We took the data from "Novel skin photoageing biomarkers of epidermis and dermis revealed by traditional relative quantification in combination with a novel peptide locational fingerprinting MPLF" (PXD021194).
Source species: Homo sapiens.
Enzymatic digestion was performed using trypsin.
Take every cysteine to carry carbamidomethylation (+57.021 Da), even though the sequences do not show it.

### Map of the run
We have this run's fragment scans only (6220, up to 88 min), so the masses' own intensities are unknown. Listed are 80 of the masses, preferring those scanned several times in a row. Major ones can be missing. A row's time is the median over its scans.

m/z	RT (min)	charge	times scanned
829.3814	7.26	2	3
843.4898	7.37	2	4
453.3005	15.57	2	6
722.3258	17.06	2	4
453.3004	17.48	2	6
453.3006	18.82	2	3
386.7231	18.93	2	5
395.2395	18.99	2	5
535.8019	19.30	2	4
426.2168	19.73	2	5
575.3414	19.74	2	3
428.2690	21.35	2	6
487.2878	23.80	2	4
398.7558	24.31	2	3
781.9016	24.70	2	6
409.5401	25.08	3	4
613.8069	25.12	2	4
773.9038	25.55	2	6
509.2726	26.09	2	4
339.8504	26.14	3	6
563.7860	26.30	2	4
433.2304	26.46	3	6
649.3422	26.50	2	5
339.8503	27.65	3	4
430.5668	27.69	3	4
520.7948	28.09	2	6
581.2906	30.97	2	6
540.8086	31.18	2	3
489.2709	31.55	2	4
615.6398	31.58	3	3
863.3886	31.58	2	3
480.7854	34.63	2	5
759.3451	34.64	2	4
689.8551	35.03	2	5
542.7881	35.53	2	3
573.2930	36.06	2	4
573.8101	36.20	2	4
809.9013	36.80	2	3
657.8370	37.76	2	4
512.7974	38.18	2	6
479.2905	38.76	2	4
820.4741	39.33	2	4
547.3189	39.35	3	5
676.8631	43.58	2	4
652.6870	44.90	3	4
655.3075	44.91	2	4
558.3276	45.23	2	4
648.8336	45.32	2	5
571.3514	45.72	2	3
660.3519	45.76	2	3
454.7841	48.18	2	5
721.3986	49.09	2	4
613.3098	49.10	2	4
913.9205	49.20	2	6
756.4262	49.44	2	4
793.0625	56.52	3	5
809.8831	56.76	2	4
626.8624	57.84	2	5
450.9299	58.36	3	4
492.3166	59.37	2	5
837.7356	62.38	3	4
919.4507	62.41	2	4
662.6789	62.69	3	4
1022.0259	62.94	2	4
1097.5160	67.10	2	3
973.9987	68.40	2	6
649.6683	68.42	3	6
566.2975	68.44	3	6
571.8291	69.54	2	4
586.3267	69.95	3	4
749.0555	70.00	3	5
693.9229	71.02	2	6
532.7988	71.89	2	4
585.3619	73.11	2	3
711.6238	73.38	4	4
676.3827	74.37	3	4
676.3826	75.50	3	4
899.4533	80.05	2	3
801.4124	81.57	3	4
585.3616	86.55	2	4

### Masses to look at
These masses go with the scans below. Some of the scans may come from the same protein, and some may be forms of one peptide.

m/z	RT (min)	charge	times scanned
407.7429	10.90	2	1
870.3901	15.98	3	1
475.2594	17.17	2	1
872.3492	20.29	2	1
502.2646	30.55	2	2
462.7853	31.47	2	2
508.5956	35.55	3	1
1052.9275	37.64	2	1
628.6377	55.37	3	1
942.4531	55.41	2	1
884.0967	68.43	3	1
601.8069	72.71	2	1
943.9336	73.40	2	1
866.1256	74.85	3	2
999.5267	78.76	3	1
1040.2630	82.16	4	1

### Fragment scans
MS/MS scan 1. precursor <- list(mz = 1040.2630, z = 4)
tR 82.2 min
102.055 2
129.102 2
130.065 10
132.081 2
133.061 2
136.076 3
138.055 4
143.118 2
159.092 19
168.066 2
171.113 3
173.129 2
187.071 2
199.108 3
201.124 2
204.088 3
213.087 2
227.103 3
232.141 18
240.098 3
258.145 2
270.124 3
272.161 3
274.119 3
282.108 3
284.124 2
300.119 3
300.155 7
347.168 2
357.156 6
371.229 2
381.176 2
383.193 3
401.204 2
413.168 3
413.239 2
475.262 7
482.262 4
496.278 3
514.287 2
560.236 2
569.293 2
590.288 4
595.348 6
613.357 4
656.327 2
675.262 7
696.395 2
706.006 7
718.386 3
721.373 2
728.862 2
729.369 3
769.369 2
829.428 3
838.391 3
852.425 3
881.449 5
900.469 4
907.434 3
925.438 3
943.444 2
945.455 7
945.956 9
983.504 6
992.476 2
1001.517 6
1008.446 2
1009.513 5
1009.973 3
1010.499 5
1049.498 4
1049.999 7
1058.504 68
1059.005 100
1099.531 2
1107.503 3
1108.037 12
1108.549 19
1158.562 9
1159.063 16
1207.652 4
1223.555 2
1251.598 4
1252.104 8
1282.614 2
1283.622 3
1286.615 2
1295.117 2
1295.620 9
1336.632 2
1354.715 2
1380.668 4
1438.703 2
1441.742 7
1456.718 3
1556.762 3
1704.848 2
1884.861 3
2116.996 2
Hits:
1) LGELTVTDATPDSVGLSWTVPEGEFDSFVVQYKDKDGR	0.99
From: Tenascin-X (TNXB, P22105)
Annotation: 1059.005 -> y18++ 13C | 1058.504 -> y18++ | 159.092 -> y4+++ | 232.141 -> y2+ | 1159.063 -> y20++ 13C | 1108.037 -> y19++ | 945.956 -> y16++ 13C | 1158.562 -> y20++ | 1252.104 -> y21++ 13C | 675.262 -> int. PEGEFD | 300.155 -> b3+ | 1049.999 -> y18-NH3++ | 706.006 -> y18+++ | 475.262 -> y4+ | 1441.742 -> y12+ | 945.455 -> y16++ | 1001.517 -> b10+ | 983.504 -> b10-H2O+ | 595.348 -> b6-H2O+ | 881.449 -> y7+ | 1009.513 -> y8+ | 590.288 -> y5+ | 1049.498 -> y18-H2O++ | 1207.652 -> y10+ | 1251.598 -> y21++ | 900.469 -> b9+ | 613.357 -> b6+ | 718.386 -> y6+ | 413.168 -> int. PEGE | 1009.973 -> y17++ | 496.278 -> b5-H2O+ | 171.113 -> b2+ | 852.425 -> y14++ | 274.119 -> int. SW | 227.103 -> int. PE | 300.119 -> int. PDS | 1456.718 -> b15+ | 282.108 -> int. PDS-H2O | 199.108 -> int. TP | 383.193 -> int. VPEG | 136.076 -> immonium Y | 272.161 -> a3+ | 1283.622 -> b13-H2O+ 13C | 829.428 -> b8+ | 1556.762 -> y13+ | 213.087 -> int. PD | 413.239 -> b4+ | 1354.715 -> y11+ | 284.124 -> int. PEG | 347.168 -> y3+ | 560.236 -> int. PEGEF | 143.118 -> a2+ | 1286.615 -> y22-NH3++ | 1099.531 -> y19-NH3++ | 1282.614 -> b13-H2O+ | 721.373 -> y12++ | 569.293 -> int. PDSVGL | 173.129 -> int. TV-CO | 187.071 -> int. GE | 696.395 -> b7-H2O+ | 992.476 -> y8-NH3+ | 1295.117 -> y22++ | 201.124 -> int. TV | 401.204 -> int. GELT | 514.287 -> b5+ | 258.145 -> int. GLS | 1438.703 -> b15-H2O+ | 102.055 -> immonium E

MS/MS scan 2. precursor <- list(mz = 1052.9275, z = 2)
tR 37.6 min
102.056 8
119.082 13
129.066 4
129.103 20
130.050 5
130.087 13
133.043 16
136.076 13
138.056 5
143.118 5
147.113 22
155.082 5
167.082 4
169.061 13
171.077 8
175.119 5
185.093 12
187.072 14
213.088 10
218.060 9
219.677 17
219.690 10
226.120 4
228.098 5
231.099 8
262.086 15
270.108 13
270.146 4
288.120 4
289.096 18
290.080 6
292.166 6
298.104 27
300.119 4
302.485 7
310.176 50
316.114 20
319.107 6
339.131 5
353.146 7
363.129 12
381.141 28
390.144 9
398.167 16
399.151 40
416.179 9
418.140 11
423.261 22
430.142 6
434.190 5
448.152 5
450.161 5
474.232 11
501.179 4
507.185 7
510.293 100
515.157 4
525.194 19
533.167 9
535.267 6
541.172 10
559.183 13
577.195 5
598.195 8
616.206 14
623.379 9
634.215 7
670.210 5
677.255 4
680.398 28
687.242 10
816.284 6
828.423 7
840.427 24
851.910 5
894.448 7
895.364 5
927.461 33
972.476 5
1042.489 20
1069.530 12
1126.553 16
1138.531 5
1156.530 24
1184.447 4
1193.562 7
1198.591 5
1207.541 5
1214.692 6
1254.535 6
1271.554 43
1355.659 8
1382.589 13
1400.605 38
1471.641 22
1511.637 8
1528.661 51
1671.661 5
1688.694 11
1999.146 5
Hits:
1) EGETCGAEDNDSCGISLYK	0.99
From: Fibulin-2 (FBLN2, P98095)
Annotation: 510.293 -> y4+ | 1528.661 -> y14+ | 310.176 -> y2+ | 1271.554 -> y11+ | 399.151 -> b4-H2O+ | 1400.605 -> y12+ | 927.461 -> y8+ | 680.398 -> y6+ | 298.104 -> b3-H2O+ | 1156.530 -> y10+ | 840.427 -> y7+ | 147.113 -> y1+ | 1471.641 -> y13+ | 423.261 -> y3+ | 1042.489 -> y9+ | 129.103 -> y1-H2O+ | 316.114 -> b3+ | 289.096 -> int. CGA | 133.043 -> immonium C(cam) | 262.086 -> int. TC | 616.206 -> b6-H2O+ | 187.072 -> b2+ | 136.076 -> immonium Y | 559.183 -> b5-H2O+ | 130.087 -> y1-NH3+ | 169.061 -> b2-H2O+ | 1382.589 -> y12-H2O+ | 1688.694 -> y15+ | 418.140 -> int. CGAE | 687.242 -> b7-H2O+ | 213.088 -> int. ET-H2O | 218.060 -> int. CG | 390.144 -> int. TCGA | 623.379 -> y5+ | 231.099 -> int. ET | 1511.637 -> y14-NH3+ | 102.056 -> a1+ | 634.215 -> b6+ | 1254.535 -> y11-NH3+ | 319.107 -> int. TCG | 816.284 -> b8-H2O+ | 292.166 -> y2-H2O+ | 577.195 -> b5+ | 448.152 -> int. GETC | 1138.531 -> y10-H2O+ | 1671.661 -> y15-NH3+ | 288.120 -> a3+ | 129.066 -> int. GA

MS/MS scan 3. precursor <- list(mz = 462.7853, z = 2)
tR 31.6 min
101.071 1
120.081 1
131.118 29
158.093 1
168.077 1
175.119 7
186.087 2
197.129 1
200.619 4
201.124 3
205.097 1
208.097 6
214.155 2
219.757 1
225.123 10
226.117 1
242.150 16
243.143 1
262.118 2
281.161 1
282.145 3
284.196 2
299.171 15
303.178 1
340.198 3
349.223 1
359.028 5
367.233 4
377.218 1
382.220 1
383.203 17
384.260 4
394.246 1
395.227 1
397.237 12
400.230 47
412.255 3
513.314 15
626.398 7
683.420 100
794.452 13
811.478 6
Hits:
1) LQGLIPGAR	0.99
From: Tenascin-X (TNXB, P22105)
Annotation: 683.420 -> y7+ | 400.230 -> y4+ | 383.203 -> y4-NH3+ | 242.150 -> b2+ | 513.314 -> y5+ | 299.171 -> b3+ | 794.452 -> y8-NH3+ | 225.123 -> b2-NH3+ | 175.119 -> y1+ | 626.398 -> y6+ | 811.478 -> y8+ | 384.260 -> a4+ | 200.619 -> y4++ | 412.255 -> b4+ | 282.145 -> b3-NH3+ | 186.087 -> int. QG | 214.155 -> a2+ | 284.196 -> int. GLI | 281.161 -> b3-H2O+ | 226.117 -> int. PGA | 395.227 -> b4-NH3+ | 303.178 -> y3+ | 101.071 -> immonium Q | 394.246 -> b4-H2O+ | 158.093 -> y1-NH3+ | 382.220 -> y4-H2O+

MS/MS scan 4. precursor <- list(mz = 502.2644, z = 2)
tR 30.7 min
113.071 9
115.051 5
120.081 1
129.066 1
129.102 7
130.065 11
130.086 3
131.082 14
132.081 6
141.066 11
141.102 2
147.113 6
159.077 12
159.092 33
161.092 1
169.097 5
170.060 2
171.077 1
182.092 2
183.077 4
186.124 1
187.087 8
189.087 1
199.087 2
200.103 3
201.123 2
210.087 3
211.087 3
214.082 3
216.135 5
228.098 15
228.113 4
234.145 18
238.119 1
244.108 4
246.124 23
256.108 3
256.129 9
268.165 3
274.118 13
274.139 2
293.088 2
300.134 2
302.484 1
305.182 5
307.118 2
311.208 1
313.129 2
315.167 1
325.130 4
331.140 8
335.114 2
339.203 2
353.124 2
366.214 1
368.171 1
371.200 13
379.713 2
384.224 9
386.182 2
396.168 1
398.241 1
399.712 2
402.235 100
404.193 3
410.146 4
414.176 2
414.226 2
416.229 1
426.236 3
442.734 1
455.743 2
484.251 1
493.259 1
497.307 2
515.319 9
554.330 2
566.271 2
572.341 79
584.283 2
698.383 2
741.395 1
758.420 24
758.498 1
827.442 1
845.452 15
Hits:
1) GTSWGLPASK	0.99
From: Tenascin-X (TNXB, P22105)
Annotation: 402.235 -> y4+ | 572.341 -> y6+ | 159.092 -> immonium W | 758.420 -> y7+ | 246.124 -> int. SW-CO | 234.145 -> y2+ | 228.098 -> b3-H2O+ | 845.452 -> y8+ | 131.082 -> a2+ | 274.118 -> int. SW | 371.200 -> y7-NH3++ | 159.077 -> b2+ | 141.066 -> b2-H2O+ | 515.319 -> y5+ | 384.224 -> y4-H2O+ | 256.129 -> int. PAS | 331.140 -> int. SWG | 129.102 -> y1-H2O+ | 147.113 -> y1+ | 169.097 -> int. PA | 305.182 -> y3+ | 216.135 -> y2-H2O+ | 244.108 -> int. WG | 256.108 -> int. SW-H2O | 130.086 -> y1-NH3+ | 268.165 -> int. GLP | 379.713 -> y7++ | 554.330 -> y6-H2O+ | 339.203 -> int. GLPA | 141.102 -> int. PA-CO | 497.307 -> y5-H2O+ | 414.226 -> y8-H2O++ | 313.129 -> int. SWG-H2O | 414.176 -> b4-H2O+ | 584.283 -> b6-H2O+ | 827.442 -> y8-H2O+ | 171.077 -> int. TS-H2O | 493.259 -> prec-H2O++ | 238.119 -> int. PAS-H2O | 161.092 -> int. TS-CO | 189.087 -> int. TS | 741.395 -> y7-NH3+

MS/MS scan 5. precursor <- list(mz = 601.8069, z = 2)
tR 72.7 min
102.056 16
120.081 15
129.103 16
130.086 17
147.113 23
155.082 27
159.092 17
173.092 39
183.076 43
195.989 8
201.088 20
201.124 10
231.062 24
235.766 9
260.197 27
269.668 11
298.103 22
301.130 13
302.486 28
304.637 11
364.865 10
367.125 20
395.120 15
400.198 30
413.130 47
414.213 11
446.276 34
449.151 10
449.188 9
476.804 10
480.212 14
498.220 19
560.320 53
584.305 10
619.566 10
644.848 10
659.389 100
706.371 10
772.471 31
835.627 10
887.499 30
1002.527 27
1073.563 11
Hits:
1) EADDIVNWLK	0.99
From: Protein disulfide-isomerase (P4HB, P07237)
Annotation: 659.389 -> y5+ | 560.320 -> y4+ | 413.130 -> b4-H2O+ | 183.076 -> b2-H2O+ | 173.092 -> a2+ | 446.276 -> y3+ | 772.471 -> y6+ | 887.499 -> y7+ | 400.198 -> int. VNW | 260.197 -> y2+ | 1002.527 -> y8+ | 231.062 -> int. DD | 147.113 -> y1+ | 298.103 -> b3-H2O+ | 201.088 -> b2+ | 130.086 -> y1-NH3+ | 159.092 -> immonium W | 129.103 -> y1-H2O+ | 102.056 -> a1+ | 301.130 -> int. NW | 414.213 -> int. NWL | 1073.563 -> y9+

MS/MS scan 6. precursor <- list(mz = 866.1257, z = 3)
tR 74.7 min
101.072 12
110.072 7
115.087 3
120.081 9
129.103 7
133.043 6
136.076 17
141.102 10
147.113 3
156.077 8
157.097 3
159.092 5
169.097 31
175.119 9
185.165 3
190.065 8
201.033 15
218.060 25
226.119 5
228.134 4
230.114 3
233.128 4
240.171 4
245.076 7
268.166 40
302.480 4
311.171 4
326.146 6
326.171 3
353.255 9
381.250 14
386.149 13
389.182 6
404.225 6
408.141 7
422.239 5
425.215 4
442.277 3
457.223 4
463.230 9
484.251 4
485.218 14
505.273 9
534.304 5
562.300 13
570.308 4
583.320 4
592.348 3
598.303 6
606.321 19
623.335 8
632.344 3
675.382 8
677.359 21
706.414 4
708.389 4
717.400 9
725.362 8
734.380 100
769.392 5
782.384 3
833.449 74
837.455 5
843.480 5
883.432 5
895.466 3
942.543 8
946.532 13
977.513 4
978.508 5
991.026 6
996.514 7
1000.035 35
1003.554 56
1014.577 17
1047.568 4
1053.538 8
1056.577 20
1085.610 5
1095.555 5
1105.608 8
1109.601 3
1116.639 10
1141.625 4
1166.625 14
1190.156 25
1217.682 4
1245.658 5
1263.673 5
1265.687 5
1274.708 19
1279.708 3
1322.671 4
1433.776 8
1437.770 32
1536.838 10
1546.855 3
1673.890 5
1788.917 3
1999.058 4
Hits:
1) GCPAVLPIDHVYGTLGIVGATTTQR	0.99
From: Periostin (POSTN, Q15063)
Annotation: 734.380 -> y7+ | 833.449 -> y8+ | 1003.554 -> y10+ | 268.166 -> int. PAV | 1000.035 -> y19++ | 1437.770 -> y14+ | 169.097 -> int. PA | 218.060 -> b2+ | 1190.156 -> y23++ | 677.359 -> y6+ | 1056.577 -> y20++ | 1274.708 -> y13+ | 606.321 -> y5+ | 136.076 -> immonium Y | 381.250 -> int. PAVL | 485.218 -> b5+ | 946.532 -> y9+ | 562.300 -> int. PIDHV | 386.149 -> b4+ | 101.072 -> immonium Q | 141.102 -> int. PA-CO | 1536.838 -> y15+ | 1116.639 -> y11+ | 463.230 -> int. PIDH | 505.273 -> y4+ | 175.119 -> y1+ | 190.065 -> a2+ | 725.362 -> int. PIDHVY | 110.072 -> immonium H | 129.103 -> int. VG-CO | 598.303 -> b6+ | 991.026 -> y19-H2O++ | 133.043 -> immonium C(cam) | 404.225 -> y3+ | 837.455 -> y16++ | 1673.890 -> y16+ | 457.223 -> a5+ | 1141.625 -> y22++ | 228.134 -> int. VGA | 1999.058 -> y19+ | 1217.682 -> y12+ | 1047.568 -> y20-H2O++ | 570.308 -> a6+ | 326.171 -> int. PID | 1788.917 -> y17+ | 157.097 -> int. VG | 230.114 -> int. TQ

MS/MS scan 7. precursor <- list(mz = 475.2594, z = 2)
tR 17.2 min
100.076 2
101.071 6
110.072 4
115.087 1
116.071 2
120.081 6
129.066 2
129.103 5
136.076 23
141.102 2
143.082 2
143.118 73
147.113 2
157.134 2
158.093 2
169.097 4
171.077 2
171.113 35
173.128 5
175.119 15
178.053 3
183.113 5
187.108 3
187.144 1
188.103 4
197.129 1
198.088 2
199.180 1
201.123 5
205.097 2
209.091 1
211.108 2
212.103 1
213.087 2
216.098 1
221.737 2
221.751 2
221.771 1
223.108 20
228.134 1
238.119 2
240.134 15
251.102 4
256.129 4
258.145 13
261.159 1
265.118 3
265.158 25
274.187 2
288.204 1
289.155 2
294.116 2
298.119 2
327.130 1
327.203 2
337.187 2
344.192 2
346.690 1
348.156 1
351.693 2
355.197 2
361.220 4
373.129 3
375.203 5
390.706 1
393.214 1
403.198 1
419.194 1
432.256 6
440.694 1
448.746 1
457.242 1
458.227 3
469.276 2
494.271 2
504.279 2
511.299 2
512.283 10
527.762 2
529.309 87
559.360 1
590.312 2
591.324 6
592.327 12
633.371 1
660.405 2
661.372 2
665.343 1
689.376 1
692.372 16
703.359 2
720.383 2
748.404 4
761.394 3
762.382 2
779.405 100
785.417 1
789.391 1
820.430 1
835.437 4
Hits:
1) AVSYPASVR	0.99
From: Tenascin-X (TNXB, P22105)
Annotation: 779.405 -> y7+ | 529.309 -> y5+ | 143.118 -> a2+ | 171.113 -> b2+ | 265.158 -> y5++ | 136.076 -> immonium Y | 223.108 -> int. SY-CO | 692.372 -> y6+ | 240.134 -> b3-H2O+ | 175.119 -> y1+ | 258.145 -> b3+ | 512.283 -> y5-NH3+ | 432.256 -> y4+ | 169.097 -> int. PA | 361.220 -> y3+ | 256.129 -> int. PAS | 251.102 -> int. SY | 761.394 -> y7-H2O+ | 187.108 -> int. VS | 344.192 -> y3-NH3+ | 511.299 -> y5-H2O+ | 141.102 -> int. PA-CO | 762.382 -> y7-NH3+ | 238.119 -> int. PAS-H2O | 355.197 -> int. PASV | 158.093 -> y1-NH3+ | 274.187 -> y2+ | 346.690 -> y6++ | 348.156 -> int. SYP | 419.194 -> int. SYPA | 403.198 -> b4-H2O+

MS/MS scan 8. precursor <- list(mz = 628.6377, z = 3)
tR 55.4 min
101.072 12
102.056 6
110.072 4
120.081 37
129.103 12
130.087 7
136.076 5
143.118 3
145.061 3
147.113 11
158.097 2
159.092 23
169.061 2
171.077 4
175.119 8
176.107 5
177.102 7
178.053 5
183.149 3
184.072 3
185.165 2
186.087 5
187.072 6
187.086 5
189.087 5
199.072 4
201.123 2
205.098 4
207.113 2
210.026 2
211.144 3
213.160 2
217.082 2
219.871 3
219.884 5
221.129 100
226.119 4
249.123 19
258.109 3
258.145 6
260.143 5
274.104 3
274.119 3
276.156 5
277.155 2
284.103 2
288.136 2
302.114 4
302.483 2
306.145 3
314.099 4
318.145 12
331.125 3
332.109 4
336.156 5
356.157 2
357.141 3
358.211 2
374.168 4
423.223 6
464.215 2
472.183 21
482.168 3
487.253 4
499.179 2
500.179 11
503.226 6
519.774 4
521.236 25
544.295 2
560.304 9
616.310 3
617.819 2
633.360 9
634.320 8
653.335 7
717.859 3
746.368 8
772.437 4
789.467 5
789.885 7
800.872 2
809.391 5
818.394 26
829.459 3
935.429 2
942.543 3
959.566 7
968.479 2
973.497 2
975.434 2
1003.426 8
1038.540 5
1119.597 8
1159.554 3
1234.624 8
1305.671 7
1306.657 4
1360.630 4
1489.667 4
Hits:
1) TFGSGEADCGLRPLFEK	0.99
From: Prothrombin (F2, P00734)
Annotation: 221.129 -> a2+ | 120.081 -> immonium F | 818.394 -> y15++ | 249.123 -> b2+ | 129.103 -> y1-H2O+ | 147.113 -> y1+ | 633.360 -> y5+ | 560.304 -> y9++ | 1119.597 -> y9+ | 1234.624 -> y10+ | 746.368 -> y13++ | 177.102 -> int. FG-CO | 959.566 -> y8+ | 1305.671 -> y11+ | 789.885 -> y14++ | 130.087 -> y1-NH3+ | 653.335 -> y11++ | 102.056 -> immonium E | 423.223 -> y3+ | 187.072 -> int. GE | 258.145 -> y2-H2O+ | 789.467 -> y6+ | 276.156 -> y2+ | 260.143 -> y4-NH3++ | 809.391 -> y15-H2O++ | 487.253 -> int. PLFE | 205.098 -> int. FG | 772.437 -> y6-NH3+ | 211.144 -> int. PL | 145.061 -> int. GS | 306.145 -> b3+ | 331.125 -> int. GSGE | 717.859 -> y12++ | 258.109 -> int. GEA | 183.149 -> int. PL-CO | 942.543 -> y8-NH3+ | 274.104 -> int. SGE | 617.819 -> y10++ | 358.211 -> int. PLF | 288.136 -> b3-H2O+ | 169.061 -> int. GE-H2O

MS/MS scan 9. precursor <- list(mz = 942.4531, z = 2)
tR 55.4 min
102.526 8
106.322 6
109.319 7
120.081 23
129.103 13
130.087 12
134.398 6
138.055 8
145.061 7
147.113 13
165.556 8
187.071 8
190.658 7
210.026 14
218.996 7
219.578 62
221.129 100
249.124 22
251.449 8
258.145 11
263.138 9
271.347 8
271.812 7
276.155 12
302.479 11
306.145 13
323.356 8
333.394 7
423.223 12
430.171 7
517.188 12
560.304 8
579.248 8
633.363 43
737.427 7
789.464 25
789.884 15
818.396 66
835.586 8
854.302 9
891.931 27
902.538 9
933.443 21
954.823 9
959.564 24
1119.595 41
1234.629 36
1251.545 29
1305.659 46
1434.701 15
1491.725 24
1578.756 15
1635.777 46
The same neutral mass as scan 8, in a different charge state and at about the same time. The peaks in common include scan 8's y6+, y8+, y9+, y9++, y10+, y11+, y14++ and y15++.
Hits:
1) TFGSGEADCGLRPLFEK	0.99
From: Prothrombin (F2, P00734)
Annotation: 221.129 -> a2+ | 818.396 -> y15++ | 1305.659 -> y11+ | 1635.777 -> y15+ | 633.363 -> y5+ | 1119.595 -> y9+ | 1234.629 -> y10+ | 1251.545 -> b12+ | 891.931 -> y16++ | 789.464 -> y6+ | 959.564 -> y8+ | 1491.725 -> y13+ | 120.081 -> immonium F | 249.124 -> b2+ | 933.443 -> prec-H2O++ | 1578.756 -> y14+ | 789.884 -> y14++ | 1434.701 -> y12+ | 147.113 -> y1+ | 129.103 -> y1-H2O+ | 306.145 -> b3+ | 276.155 -> y2+ | 130.087 -> y1-NH3+ | 423.223 -> y3+ | 258.145 -> y2-H2O+ | 902.538 -> y7+ | 187.071 -> int. GE | 560.304 -> y9++ | 579.248 -> b6+ | 145.061 -> int. GS

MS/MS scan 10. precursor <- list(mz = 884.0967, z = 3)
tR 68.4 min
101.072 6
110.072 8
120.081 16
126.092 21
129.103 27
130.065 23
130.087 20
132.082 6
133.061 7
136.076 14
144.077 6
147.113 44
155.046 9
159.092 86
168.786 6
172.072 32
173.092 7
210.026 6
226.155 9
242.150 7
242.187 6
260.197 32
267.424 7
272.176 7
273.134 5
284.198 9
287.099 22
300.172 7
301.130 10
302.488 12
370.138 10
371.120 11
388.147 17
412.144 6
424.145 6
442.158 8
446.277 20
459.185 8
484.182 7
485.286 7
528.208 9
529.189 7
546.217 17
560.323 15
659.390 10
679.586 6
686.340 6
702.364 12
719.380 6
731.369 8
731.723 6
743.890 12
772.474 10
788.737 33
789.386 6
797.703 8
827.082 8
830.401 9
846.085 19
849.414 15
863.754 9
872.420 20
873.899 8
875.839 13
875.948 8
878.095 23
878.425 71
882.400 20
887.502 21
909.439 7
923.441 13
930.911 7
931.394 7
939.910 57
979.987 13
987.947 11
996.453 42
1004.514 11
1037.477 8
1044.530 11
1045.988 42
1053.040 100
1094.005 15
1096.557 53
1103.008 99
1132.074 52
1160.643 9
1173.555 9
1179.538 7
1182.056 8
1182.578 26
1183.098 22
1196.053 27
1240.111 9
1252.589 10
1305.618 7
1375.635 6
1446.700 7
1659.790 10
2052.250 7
Relative to scan 5, the neutral mass is about 1447.67 Da heavier. Recurring here: that scan's y1+, y2+, y3+, y4+, y5+, y6+ and y7+.
Hits:
1) NGDTASPKEYTAGREADDIVNWLK	0.99
From: Protein disulfide-isomerase (P4HB, P07237)
Annotation: 1053.040 -> y18++ | 1103.008 -> b21++ | 159.092 -> immonium W | 878.425 -> prec-NH3+++ | 939.910 -> b18++ | 1096.557 -> y19++ | 1132.074 -> y20++ | 147.113 -> y1+ | 996.453 -> b19++ | 1045.988 -> b20++ | 788.737 -> y21+++ | 172.072 -> b2+ | 260.197 -> y2+ | 1196.053 -> b22++ | 129.103 -> y1-H2O+ | 878.095 -> prec-H2O+++ | 287.099 -> b3+ | 887.502 -> y7+ | 130.087 -> y1-NH3+ | 882.400 -> b17++ | 446.277 -> y3+ | 846.085 -> y23+++ | 546.217 -> b6+ | 388.147 -> b4+ | 560.323 -> y4+ | 1094.005 -> b21-H2O++ | 136.076 -> immonium Y | 743.890 -> y13++ | 1004.514 -> y17++ | 371.120 -> b4-NH3+ | 1044.530 -> y18-NH3++ | 987.947 -> b19-NH3++ | 301.130 -> int. NW | 659.390 -> y5+ | 370.138 -> b4-H2O+ | 772.474 -> y6+ | 1252.589 -> b23++ | 226.155 -> int. PK | 528.208 -> b6-H2O+ | 155.046 -> b2-NH3+ | 1240.111 -> y22++ | 827.082 -> y22+++ | 459.185 -> b5+ | 1037.477 -> b20-NH3++ | 875.948 -> y15++ | 442.158 -> b5-NH3+ | 300.172 -> int. WL | 529.189 -> b6-NH3+ | 931.394 -> b18-NH3++ | 930.911 -> b18-H2O++ | 173.092 -> int. TA | 272.176 -> int. WL-CO | 242.187 -> y2-H2O+ | 144.077 -> a2+ | 273.134 -> int. NW-CO

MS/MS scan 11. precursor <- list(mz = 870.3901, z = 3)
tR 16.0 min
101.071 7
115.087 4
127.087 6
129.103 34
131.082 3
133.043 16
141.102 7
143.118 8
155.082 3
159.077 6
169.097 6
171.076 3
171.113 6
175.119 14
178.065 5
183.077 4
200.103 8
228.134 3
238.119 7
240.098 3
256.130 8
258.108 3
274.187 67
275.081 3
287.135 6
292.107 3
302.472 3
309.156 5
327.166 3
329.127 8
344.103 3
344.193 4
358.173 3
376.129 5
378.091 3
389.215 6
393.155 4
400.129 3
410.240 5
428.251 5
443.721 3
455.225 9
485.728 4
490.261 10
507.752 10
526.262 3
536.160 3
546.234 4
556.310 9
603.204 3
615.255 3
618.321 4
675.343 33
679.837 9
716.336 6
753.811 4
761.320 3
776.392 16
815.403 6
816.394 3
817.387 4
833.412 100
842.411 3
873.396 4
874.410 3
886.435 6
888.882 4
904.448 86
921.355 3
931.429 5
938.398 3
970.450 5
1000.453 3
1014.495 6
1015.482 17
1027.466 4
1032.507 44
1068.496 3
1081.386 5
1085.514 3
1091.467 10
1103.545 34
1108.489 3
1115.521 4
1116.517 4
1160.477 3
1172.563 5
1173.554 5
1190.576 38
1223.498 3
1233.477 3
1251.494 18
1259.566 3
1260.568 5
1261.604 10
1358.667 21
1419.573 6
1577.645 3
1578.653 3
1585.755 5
Hits:
1) GLKEQCTGGCCPASAQAGTGQTDVR	0.99
From: Tenascin-X (TNXB, P22105)
Annotation: 833.412 -> y8+ | 904.448 -> y9+ | 274.187 -> y2+ | 1032.507 -> y10+ | 1190.576 -> y12+ | 1103.545 -> y11+ | 675.343 -> y6+ | 1358.667 -> y14+ | 1251.494 -> b11+ | 1015.482 -> y10-NH3+ | 133.043 -> immonium C(cam) | 776.392 -> y7+ | 175.119 -> y1+ | 1091.467 -> b10+ | 1261.604 -> y13+ | 507.752 -> y10-H2O++ | 490.261 -> y4+ | 679.837 -> y14++ | 455.225 -> int. PASAQ | 556.310 -> b5+ | 256.130 -> int. PAS | 329.127 -> int. CPA | 200.103 -> int. AQ | 143.118 -> a2+ | 141.102 -> b3-H2O++ | 238.119 -> int. PAS-H2O | 101.071 -> immonium Q | 815.403 -> y8-H2O+ | 886.435 -> y9-H2O+ | 159.077 -> int. TG | 389.215 -> y3+ | 1419.573 -> b13+ | 169.097 -> int. PA | 716.336 -> b6+ | 1014.495 -> y10-H2O+ | 171.113 -> b2+ | 287.135 -> int. SAQ | 1173.554 -> y12-NH3+ | 376.129 -> int. CTGG | 428.251 -> b4+ | 1172.563 -> y12-H2O+ | 931.429 -> b9+ | 410.240 -> b4-H2O+ | 618.321 -> y5+ | 817.387 -> b7+ | 546.234 -> b10++ | 753.811 -> b14++ | 888.882 -> b17++ | 131.082 -> int. TG-CO | 327.166 -> int. PASA | 1233.477 -> b11-H2O+ | 275.081 -> int. GGC | 1578.653 -> b15+ 13C | 874.410 -> b8+ | 378.091 -> int. GCC | 240.098 -> int. EQ-H2O | 526.262 -> int. PASAQA | 258.108 -> int. EQ | 443.721 -> y9-H2O++ | 358.173 -> int. ASAQ | 1577.645 -> b15+ | 1223.498 -> a11+

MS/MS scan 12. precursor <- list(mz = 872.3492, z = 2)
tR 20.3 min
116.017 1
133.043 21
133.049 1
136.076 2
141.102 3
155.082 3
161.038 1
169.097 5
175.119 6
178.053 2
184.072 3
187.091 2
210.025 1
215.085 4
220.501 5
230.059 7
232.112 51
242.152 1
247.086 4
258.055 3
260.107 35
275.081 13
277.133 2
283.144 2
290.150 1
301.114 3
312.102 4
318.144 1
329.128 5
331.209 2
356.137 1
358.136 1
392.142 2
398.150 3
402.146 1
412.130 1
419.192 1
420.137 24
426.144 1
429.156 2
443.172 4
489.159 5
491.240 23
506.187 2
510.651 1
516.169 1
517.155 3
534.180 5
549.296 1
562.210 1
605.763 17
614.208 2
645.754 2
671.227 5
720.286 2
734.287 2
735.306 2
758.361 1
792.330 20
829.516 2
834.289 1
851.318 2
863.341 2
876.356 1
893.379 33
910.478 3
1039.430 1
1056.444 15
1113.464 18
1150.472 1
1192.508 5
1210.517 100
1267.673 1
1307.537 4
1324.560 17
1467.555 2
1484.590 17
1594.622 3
Hits:
1) CVCNPGYTGEDCGVR	0.99
From: Tenascin-X (TNXB, P22105)
Annotation: 1210.517 -> y11+ | 232.112 -> a2+ | 260.107 -> b2+ | 893.379 -> y8+ | 420.137 -> b3+ | 491.240 -> y4+ | 133.043 -> a1+ | 792.330 -> y7+ | 1113.464 -> y10+ | 605.763 -> y11++ | 1324.560 -> y12+ | 1484.590 -> y13+ | 1056.444 -> y9+ | 275.081 -> int. CN | 175.119 -> y1+ | 1192.508 -> y11-H2O+ | 534.180 -> b4+ | 671.227 -> b6-NH3+ | 247.086 -> int. CN-CO | 1307.537 -> y12-NH3+ | 517.155 -> b4-NH3+ | 155.082 -> int. PG | 506.187 -> a4+ | 392.142 -> a3+ | 1467.555 -> y13-NH3+ | 136.076 -> immonium Y | 614.208 -> b5-NH3+ | 735.306 -> y6+ | 734.287 -> y13-NH3++ | 863.341 -> prec-H2O++ | 331.209 -> y3+ | 851.318 -> b7+ | 429.156 -> int. CNPG | 516.169 -> b4-H2O+ | 876.356 -> y8-NH3+ | 834.289 -> b7-NH3+ | 318.144 -> int. PGY | 419.192 -> int. PGYT

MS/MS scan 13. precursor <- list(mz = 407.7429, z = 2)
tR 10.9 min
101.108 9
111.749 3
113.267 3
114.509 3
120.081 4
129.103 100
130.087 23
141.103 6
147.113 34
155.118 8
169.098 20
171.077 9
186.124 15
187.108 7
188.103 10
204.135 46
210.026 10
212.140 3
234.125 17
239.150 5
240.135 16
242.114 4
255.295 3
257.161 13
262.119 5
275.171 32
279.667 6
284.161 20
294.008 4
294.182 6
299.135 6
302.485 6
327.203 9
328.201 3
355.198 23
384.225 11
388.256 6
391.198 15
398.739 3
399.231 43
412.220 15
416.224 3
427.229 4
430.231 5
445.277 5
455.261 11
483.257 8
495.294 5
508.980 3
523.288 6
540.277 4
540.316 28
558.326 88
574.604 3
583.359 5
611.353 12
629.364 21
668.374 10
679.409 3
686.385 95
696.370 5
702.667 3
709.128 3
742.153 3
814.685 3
Hits:
1) KGAPEKGK	0.75
Annotation: 129.103 -> y1-H2O+ | 686.385 -> y7+ | 558.326 -> y5+ | 204.135 -> y2+ | 399.231 -> prec-NH3++ | 147.113 -> y1+ | 540.316 -> y5-H2O+ | 355.198 -> int. PEK | 130.087 -> y1-NH3+ | 629.364 -> y6+ | 169.098 -> b2-NH3+ | 240.135 -> b3-NH3+ | 412.220 -> int. PEKG | 186.124 -> b2+ | 257.161 -> b3+ | 611.353 -> b6+ | 455.261 -> a5+ | 668.374 -> b7+ | 101.108 -> a1+ | 483.257 -> b5+ | 187.108 -> y2-NH3+ | 279.667 -> y5++ | 239.150 -> b3-H2O+ | 583.359 -> a6+ | 398.739 -> prec-H2O++

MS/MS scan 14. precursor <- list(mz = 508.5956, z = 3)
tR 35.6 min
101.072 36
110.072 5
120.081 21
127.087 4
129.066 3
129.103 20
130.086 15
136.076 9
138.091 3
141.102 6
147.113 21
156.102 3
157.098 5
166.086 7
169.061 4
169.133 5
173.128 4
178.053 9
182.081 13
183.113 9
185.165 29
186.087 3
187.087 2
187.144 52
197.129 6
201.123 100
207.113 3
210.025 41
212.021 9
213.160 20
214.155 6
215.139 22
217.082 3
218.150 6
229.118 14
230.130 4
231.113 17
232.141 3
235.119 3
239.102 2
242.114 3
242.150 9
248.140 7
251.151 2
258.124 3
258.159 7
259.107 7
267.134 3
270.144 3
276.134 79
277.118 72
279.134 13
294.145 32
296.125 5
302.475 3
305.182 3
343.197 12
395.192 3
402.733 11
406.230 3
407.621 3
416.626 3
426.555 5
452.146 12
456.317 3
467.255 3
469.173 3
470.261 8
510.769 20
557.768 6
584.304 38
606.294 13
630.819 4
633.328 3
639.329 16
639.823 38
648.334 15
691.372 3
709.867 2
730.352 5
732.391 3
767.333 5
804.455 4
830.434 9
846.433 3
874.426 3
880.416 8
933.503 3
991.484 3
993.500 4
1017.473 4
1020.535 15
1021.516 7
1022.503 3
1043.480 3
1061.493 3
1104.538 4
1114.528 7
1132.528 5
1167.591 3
Hits:
1) DLQFSEIRETSAK	0.99
From: Tenascin-X (TNXB, P22105) (or a close relative)
Annotation: 201.123 -> a2+ | 584.304 -> y10++ | 639.823 -> y11-NH3++ | 101.072 -> immonium Q | 120.081 -> immonium F | 147.113 -> y1+ | 510.769 -> y9++ | 129.103 -> y1-H2O+ | 639.329 -> y11-H2O++ | 1020.535 -> y9+ | 648.334 -> y11++ | 130.086 -> y1-NH3+ | 229.118 -> b2+ | 402.733 -> y7++ | 218.150 -> y2+ | 804.455 -> y7+ | 406.230 -> y4+ | 467.255 -> y8++ | 305.182 -> y3+ | 933.503 -> y8+ | 1167.591 -> y10+ | 691.372 -> y6+

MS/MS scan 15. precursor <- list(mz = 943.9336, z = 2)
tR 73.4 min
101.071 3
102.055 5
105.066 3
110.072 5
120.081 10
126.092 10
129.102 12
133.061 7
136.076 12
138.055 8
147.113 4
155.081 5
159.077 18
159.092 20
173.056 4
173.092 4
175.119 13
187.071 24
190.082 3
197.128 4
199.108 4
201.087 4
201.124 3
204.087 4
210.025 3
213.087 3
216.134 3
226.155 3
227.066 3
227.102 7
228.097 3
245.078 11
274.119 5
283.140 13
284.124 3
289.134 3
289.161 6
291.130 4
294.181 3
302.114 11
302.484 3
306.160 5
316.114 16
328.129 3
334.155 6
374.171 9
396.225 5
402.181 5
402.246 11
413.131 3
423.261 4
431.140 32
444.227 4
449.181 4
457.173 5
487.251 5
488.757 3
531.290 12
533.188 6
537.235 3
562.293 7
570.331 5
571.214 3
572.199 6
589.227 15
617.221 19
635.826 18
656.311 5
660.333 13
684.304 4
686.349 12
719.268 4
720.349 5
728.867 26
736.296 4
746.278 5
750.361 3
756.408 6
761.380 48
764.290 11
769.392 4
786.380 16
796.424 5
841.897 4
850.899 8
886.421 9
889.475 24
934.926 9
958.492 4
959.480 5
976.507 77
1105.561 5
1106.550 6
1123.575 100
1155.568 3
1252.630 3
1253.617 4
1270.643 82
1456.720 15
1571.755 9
Hits:
1) DAEDWFFSKTEELNR	0.99
From: Keratin, type I cytoskeletal 17 (KRT17, Q04695) (or a close relative)
Annotation: 1123.575 -> y9+ | 1270.643 -> y10+ | 976.507 -> y8+ | 761.380 -> y6+ | 431.140 -> b4+ | 728.867 -> y11++ | 187.071 -> b2+ | 889.475 -> y7+ | 159.092 -> immonium W | 617.221 -> b5+ | 159.077 -> a2+ | 635.826 -> y10++ | 316.114 -> b3+ | 786.380 -> y12++ | 1456.720 -> y11+ | 589.227 -> a5+ | 660.333 -> y5+ | 175.119 -> y1+ | 531.290 -> y4+ | 402.246 -> y3+ | 302.114 -> int. DW | 764.290 -> b6+ | 245.078 -> int. ED | 120.081 -> immonium F | 886.421 -> y14++ | 934.926 -> prec-H2O++ | 1571.755 -> y12+ | 850.899 -> y13++ | 562.293 -> y9++ | 289.161 -> y2+ | 334.155 -> int. WF | 1106.550 -> y9-NH3+ | 306.160 -> int. WF-CO | 102.055 -> immonium E | 720.349 -> y11-NH3++ | 274.119 -> int. DW-CO | 746.278 -> b6-H2O+ | 959.480 -> y8-NH3+ | 1105.561 -> y9-H2O+ | 958.492 -> y8-H2O+ | 201.087 -> int. AE | 173.092 -> int. AE-CO | 736.296 -> a6+ | 1253.617 -> y10-NH3+ | 841.897 -> y13-H2O++ | 449.181 -> int. DWF | 227.066 -> int. ED-H2O | 413.131 -> b4-H2O+ | 488.757 -> y8++ | 1252.630 -> y10-H2O+ | 216.134 -> int. SK

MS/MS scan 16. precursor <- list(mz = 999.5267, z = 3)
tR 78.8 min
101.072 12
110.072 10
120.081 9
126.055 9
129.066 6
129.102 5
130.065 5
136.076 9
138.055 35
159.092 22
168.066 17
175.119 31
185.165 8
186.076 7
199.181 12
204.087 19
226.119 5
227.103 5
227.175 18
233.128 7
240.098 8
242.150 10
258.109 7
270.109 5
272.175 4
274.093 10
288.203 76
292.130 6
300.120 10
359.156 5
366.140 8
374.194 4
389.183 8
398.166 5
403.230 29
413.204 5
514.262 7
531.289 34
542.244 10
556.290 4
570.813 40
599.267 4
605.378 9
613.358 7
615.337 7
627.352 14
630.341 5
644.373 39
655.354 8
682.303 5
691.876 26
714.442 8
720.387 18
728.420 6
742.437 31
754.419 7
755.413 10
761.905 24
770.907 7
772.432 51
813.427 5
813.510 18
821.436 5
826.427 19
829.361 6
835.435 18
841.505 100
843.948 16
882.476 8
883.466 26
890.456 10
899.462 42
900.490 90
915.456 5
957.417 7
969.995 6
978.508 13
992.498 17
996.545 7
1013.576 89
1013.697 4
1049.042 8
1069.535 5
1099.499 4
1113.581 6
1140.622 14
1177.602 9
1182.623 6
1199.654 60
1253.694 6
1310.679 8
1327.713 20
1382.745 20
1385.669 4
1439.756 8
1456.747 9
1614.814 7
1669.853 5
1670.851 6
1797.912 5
Hits:
1) LLLQHHVPSDLEGTEQWLQQLQDLR	0.99
From: Protein FAM180B (FAM180B, Q6P0A1)
Annotation: 841.505 -> b7+ | 900.490 -> y7+ | 1013.576 -> y8+ | 288.203 -> y2+ | 1199.654 -> y9+ | 772.432 -> y6+ | 899.462 -> b16++ | 570.813 -> b10++ | 644.373 -> y5+ | 531.289 -> y4+ | 175.119 -> y1+ | 742.437 -> b6+ | 403.230 -> y3+ | 883.466 -> y7-NH3+ | 691.876 -> b12++ | 761.905 -> b14-H2O++ | 159.092 -> immonium W | 1327.713 -> y10+ | 1382.745 -> b12+ | 826.427 -> b15-H2O++ | 720.387 -> b13++ | 227.175 -> b2+ | 835.435 -> b15++ | 813.510 -> a7+ | 992.498 -> b17++ | 1140.622 -> b10+ | 627.352 -> b11++ | 101.072 -> immonium Q | 199.181 -> a2+ | 890.456 -> b16-H2O++ | 755.413 -> y6-NH3+ | 300.120 -> int. PSD | 542.244 -> int. PSDLE | 242.150 -> int. LQ | 110.072 -> immonium H | 1456.747 -> y11+ | 605.378 -> b5+ | 882.476 -> y7-H2O+ | 240.098 -> int. EQ-H2O | 655.354 -> y10-H2O++ | 1310.679 -> y10-NH3+ | 1049.042 -> b18++ | 714.442 -> a6+ | 1439.756 -> b13+ | 770.907 -> b14++ | 754.419 -> y6-H2O+ | 258.109 -> int. EQ | 1614.814 -> y13+ | 996.545 -> y8-NH3+ | 514.262 -> y4-NH3+ | 1182.623 -> y9-NH3+ | 1253.694 -> b11+ | 1670.851 -> b15+ 13C | 359.156 -> int. TEQ | 1797.912 -> b16+ | 1669.853 -> b15+ | 413.204 -> int. PSDL | 1069.535 -> y18-H2O++ | 374.194 -> int. HHV | 599.267 -> int. PSDLEG | 556.290 -> int. QWLQ

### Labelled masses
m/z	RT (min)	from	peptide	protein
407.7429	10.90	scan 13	KGAPEKGK (uncertain)	-
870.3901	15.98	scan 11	GLKEQCTGGCCPASAQAGTGQTDVR	TNXB
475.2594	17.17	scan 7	AVSYPASVR	TNXB
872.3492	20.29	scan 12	CVCNPGYTGEDCGVR	TNXB
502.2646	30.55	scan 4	GTSWGLPASK	TNXB
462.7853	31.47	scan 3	LQGLIPGAR	TNXB
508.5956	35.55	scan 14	DLQFSEIRETSAK	TNXB (or a close relative)
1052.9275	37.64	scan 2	EGETCGAEDNDSCGISLYK	FBLN2
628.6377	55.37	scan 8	TFGSGEADCGLRPLFEK	F2
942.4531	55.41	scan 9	TFGSGEADCGLRPLFEK	F2
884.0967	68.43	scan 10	NGDTASPKEYTAGREADDIVNWLK	P4HB
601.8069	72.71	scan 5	EADDIVNWLK	P4HB
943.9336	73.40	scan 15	DAEDWFFSKTEELNR	KRT17 (or a close relative)
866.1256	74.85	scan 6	GCPAVLPIDHVYGTLGIVGATTTQR	POSTN
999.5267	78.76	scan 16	LLLQHHVPSDLEGTEQWLQQLQDLR	FAM180B
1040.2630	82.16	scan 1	LGELTVTDATPDSVGLSWTVPEGEFDSFVVQYKDKDGR	TNXB

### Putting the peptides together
- Scans 1, 3, 4, 7, 11, 12 and 14: 7 peptides of Tenascin-X (TNXB, P22105). These scans cover residues 116-140, 295-309, 825-834, 915-923, 3358-3395, 3761-3773 and 3812-3820 of its 4244 residues. 1 of the peptides could also come from a close relative.
- Scans 5 and 10: 2 peptides of Protein disulfide-isomerase (P4HB, P07237). These scans cover residues 107-130 of its 508 residues.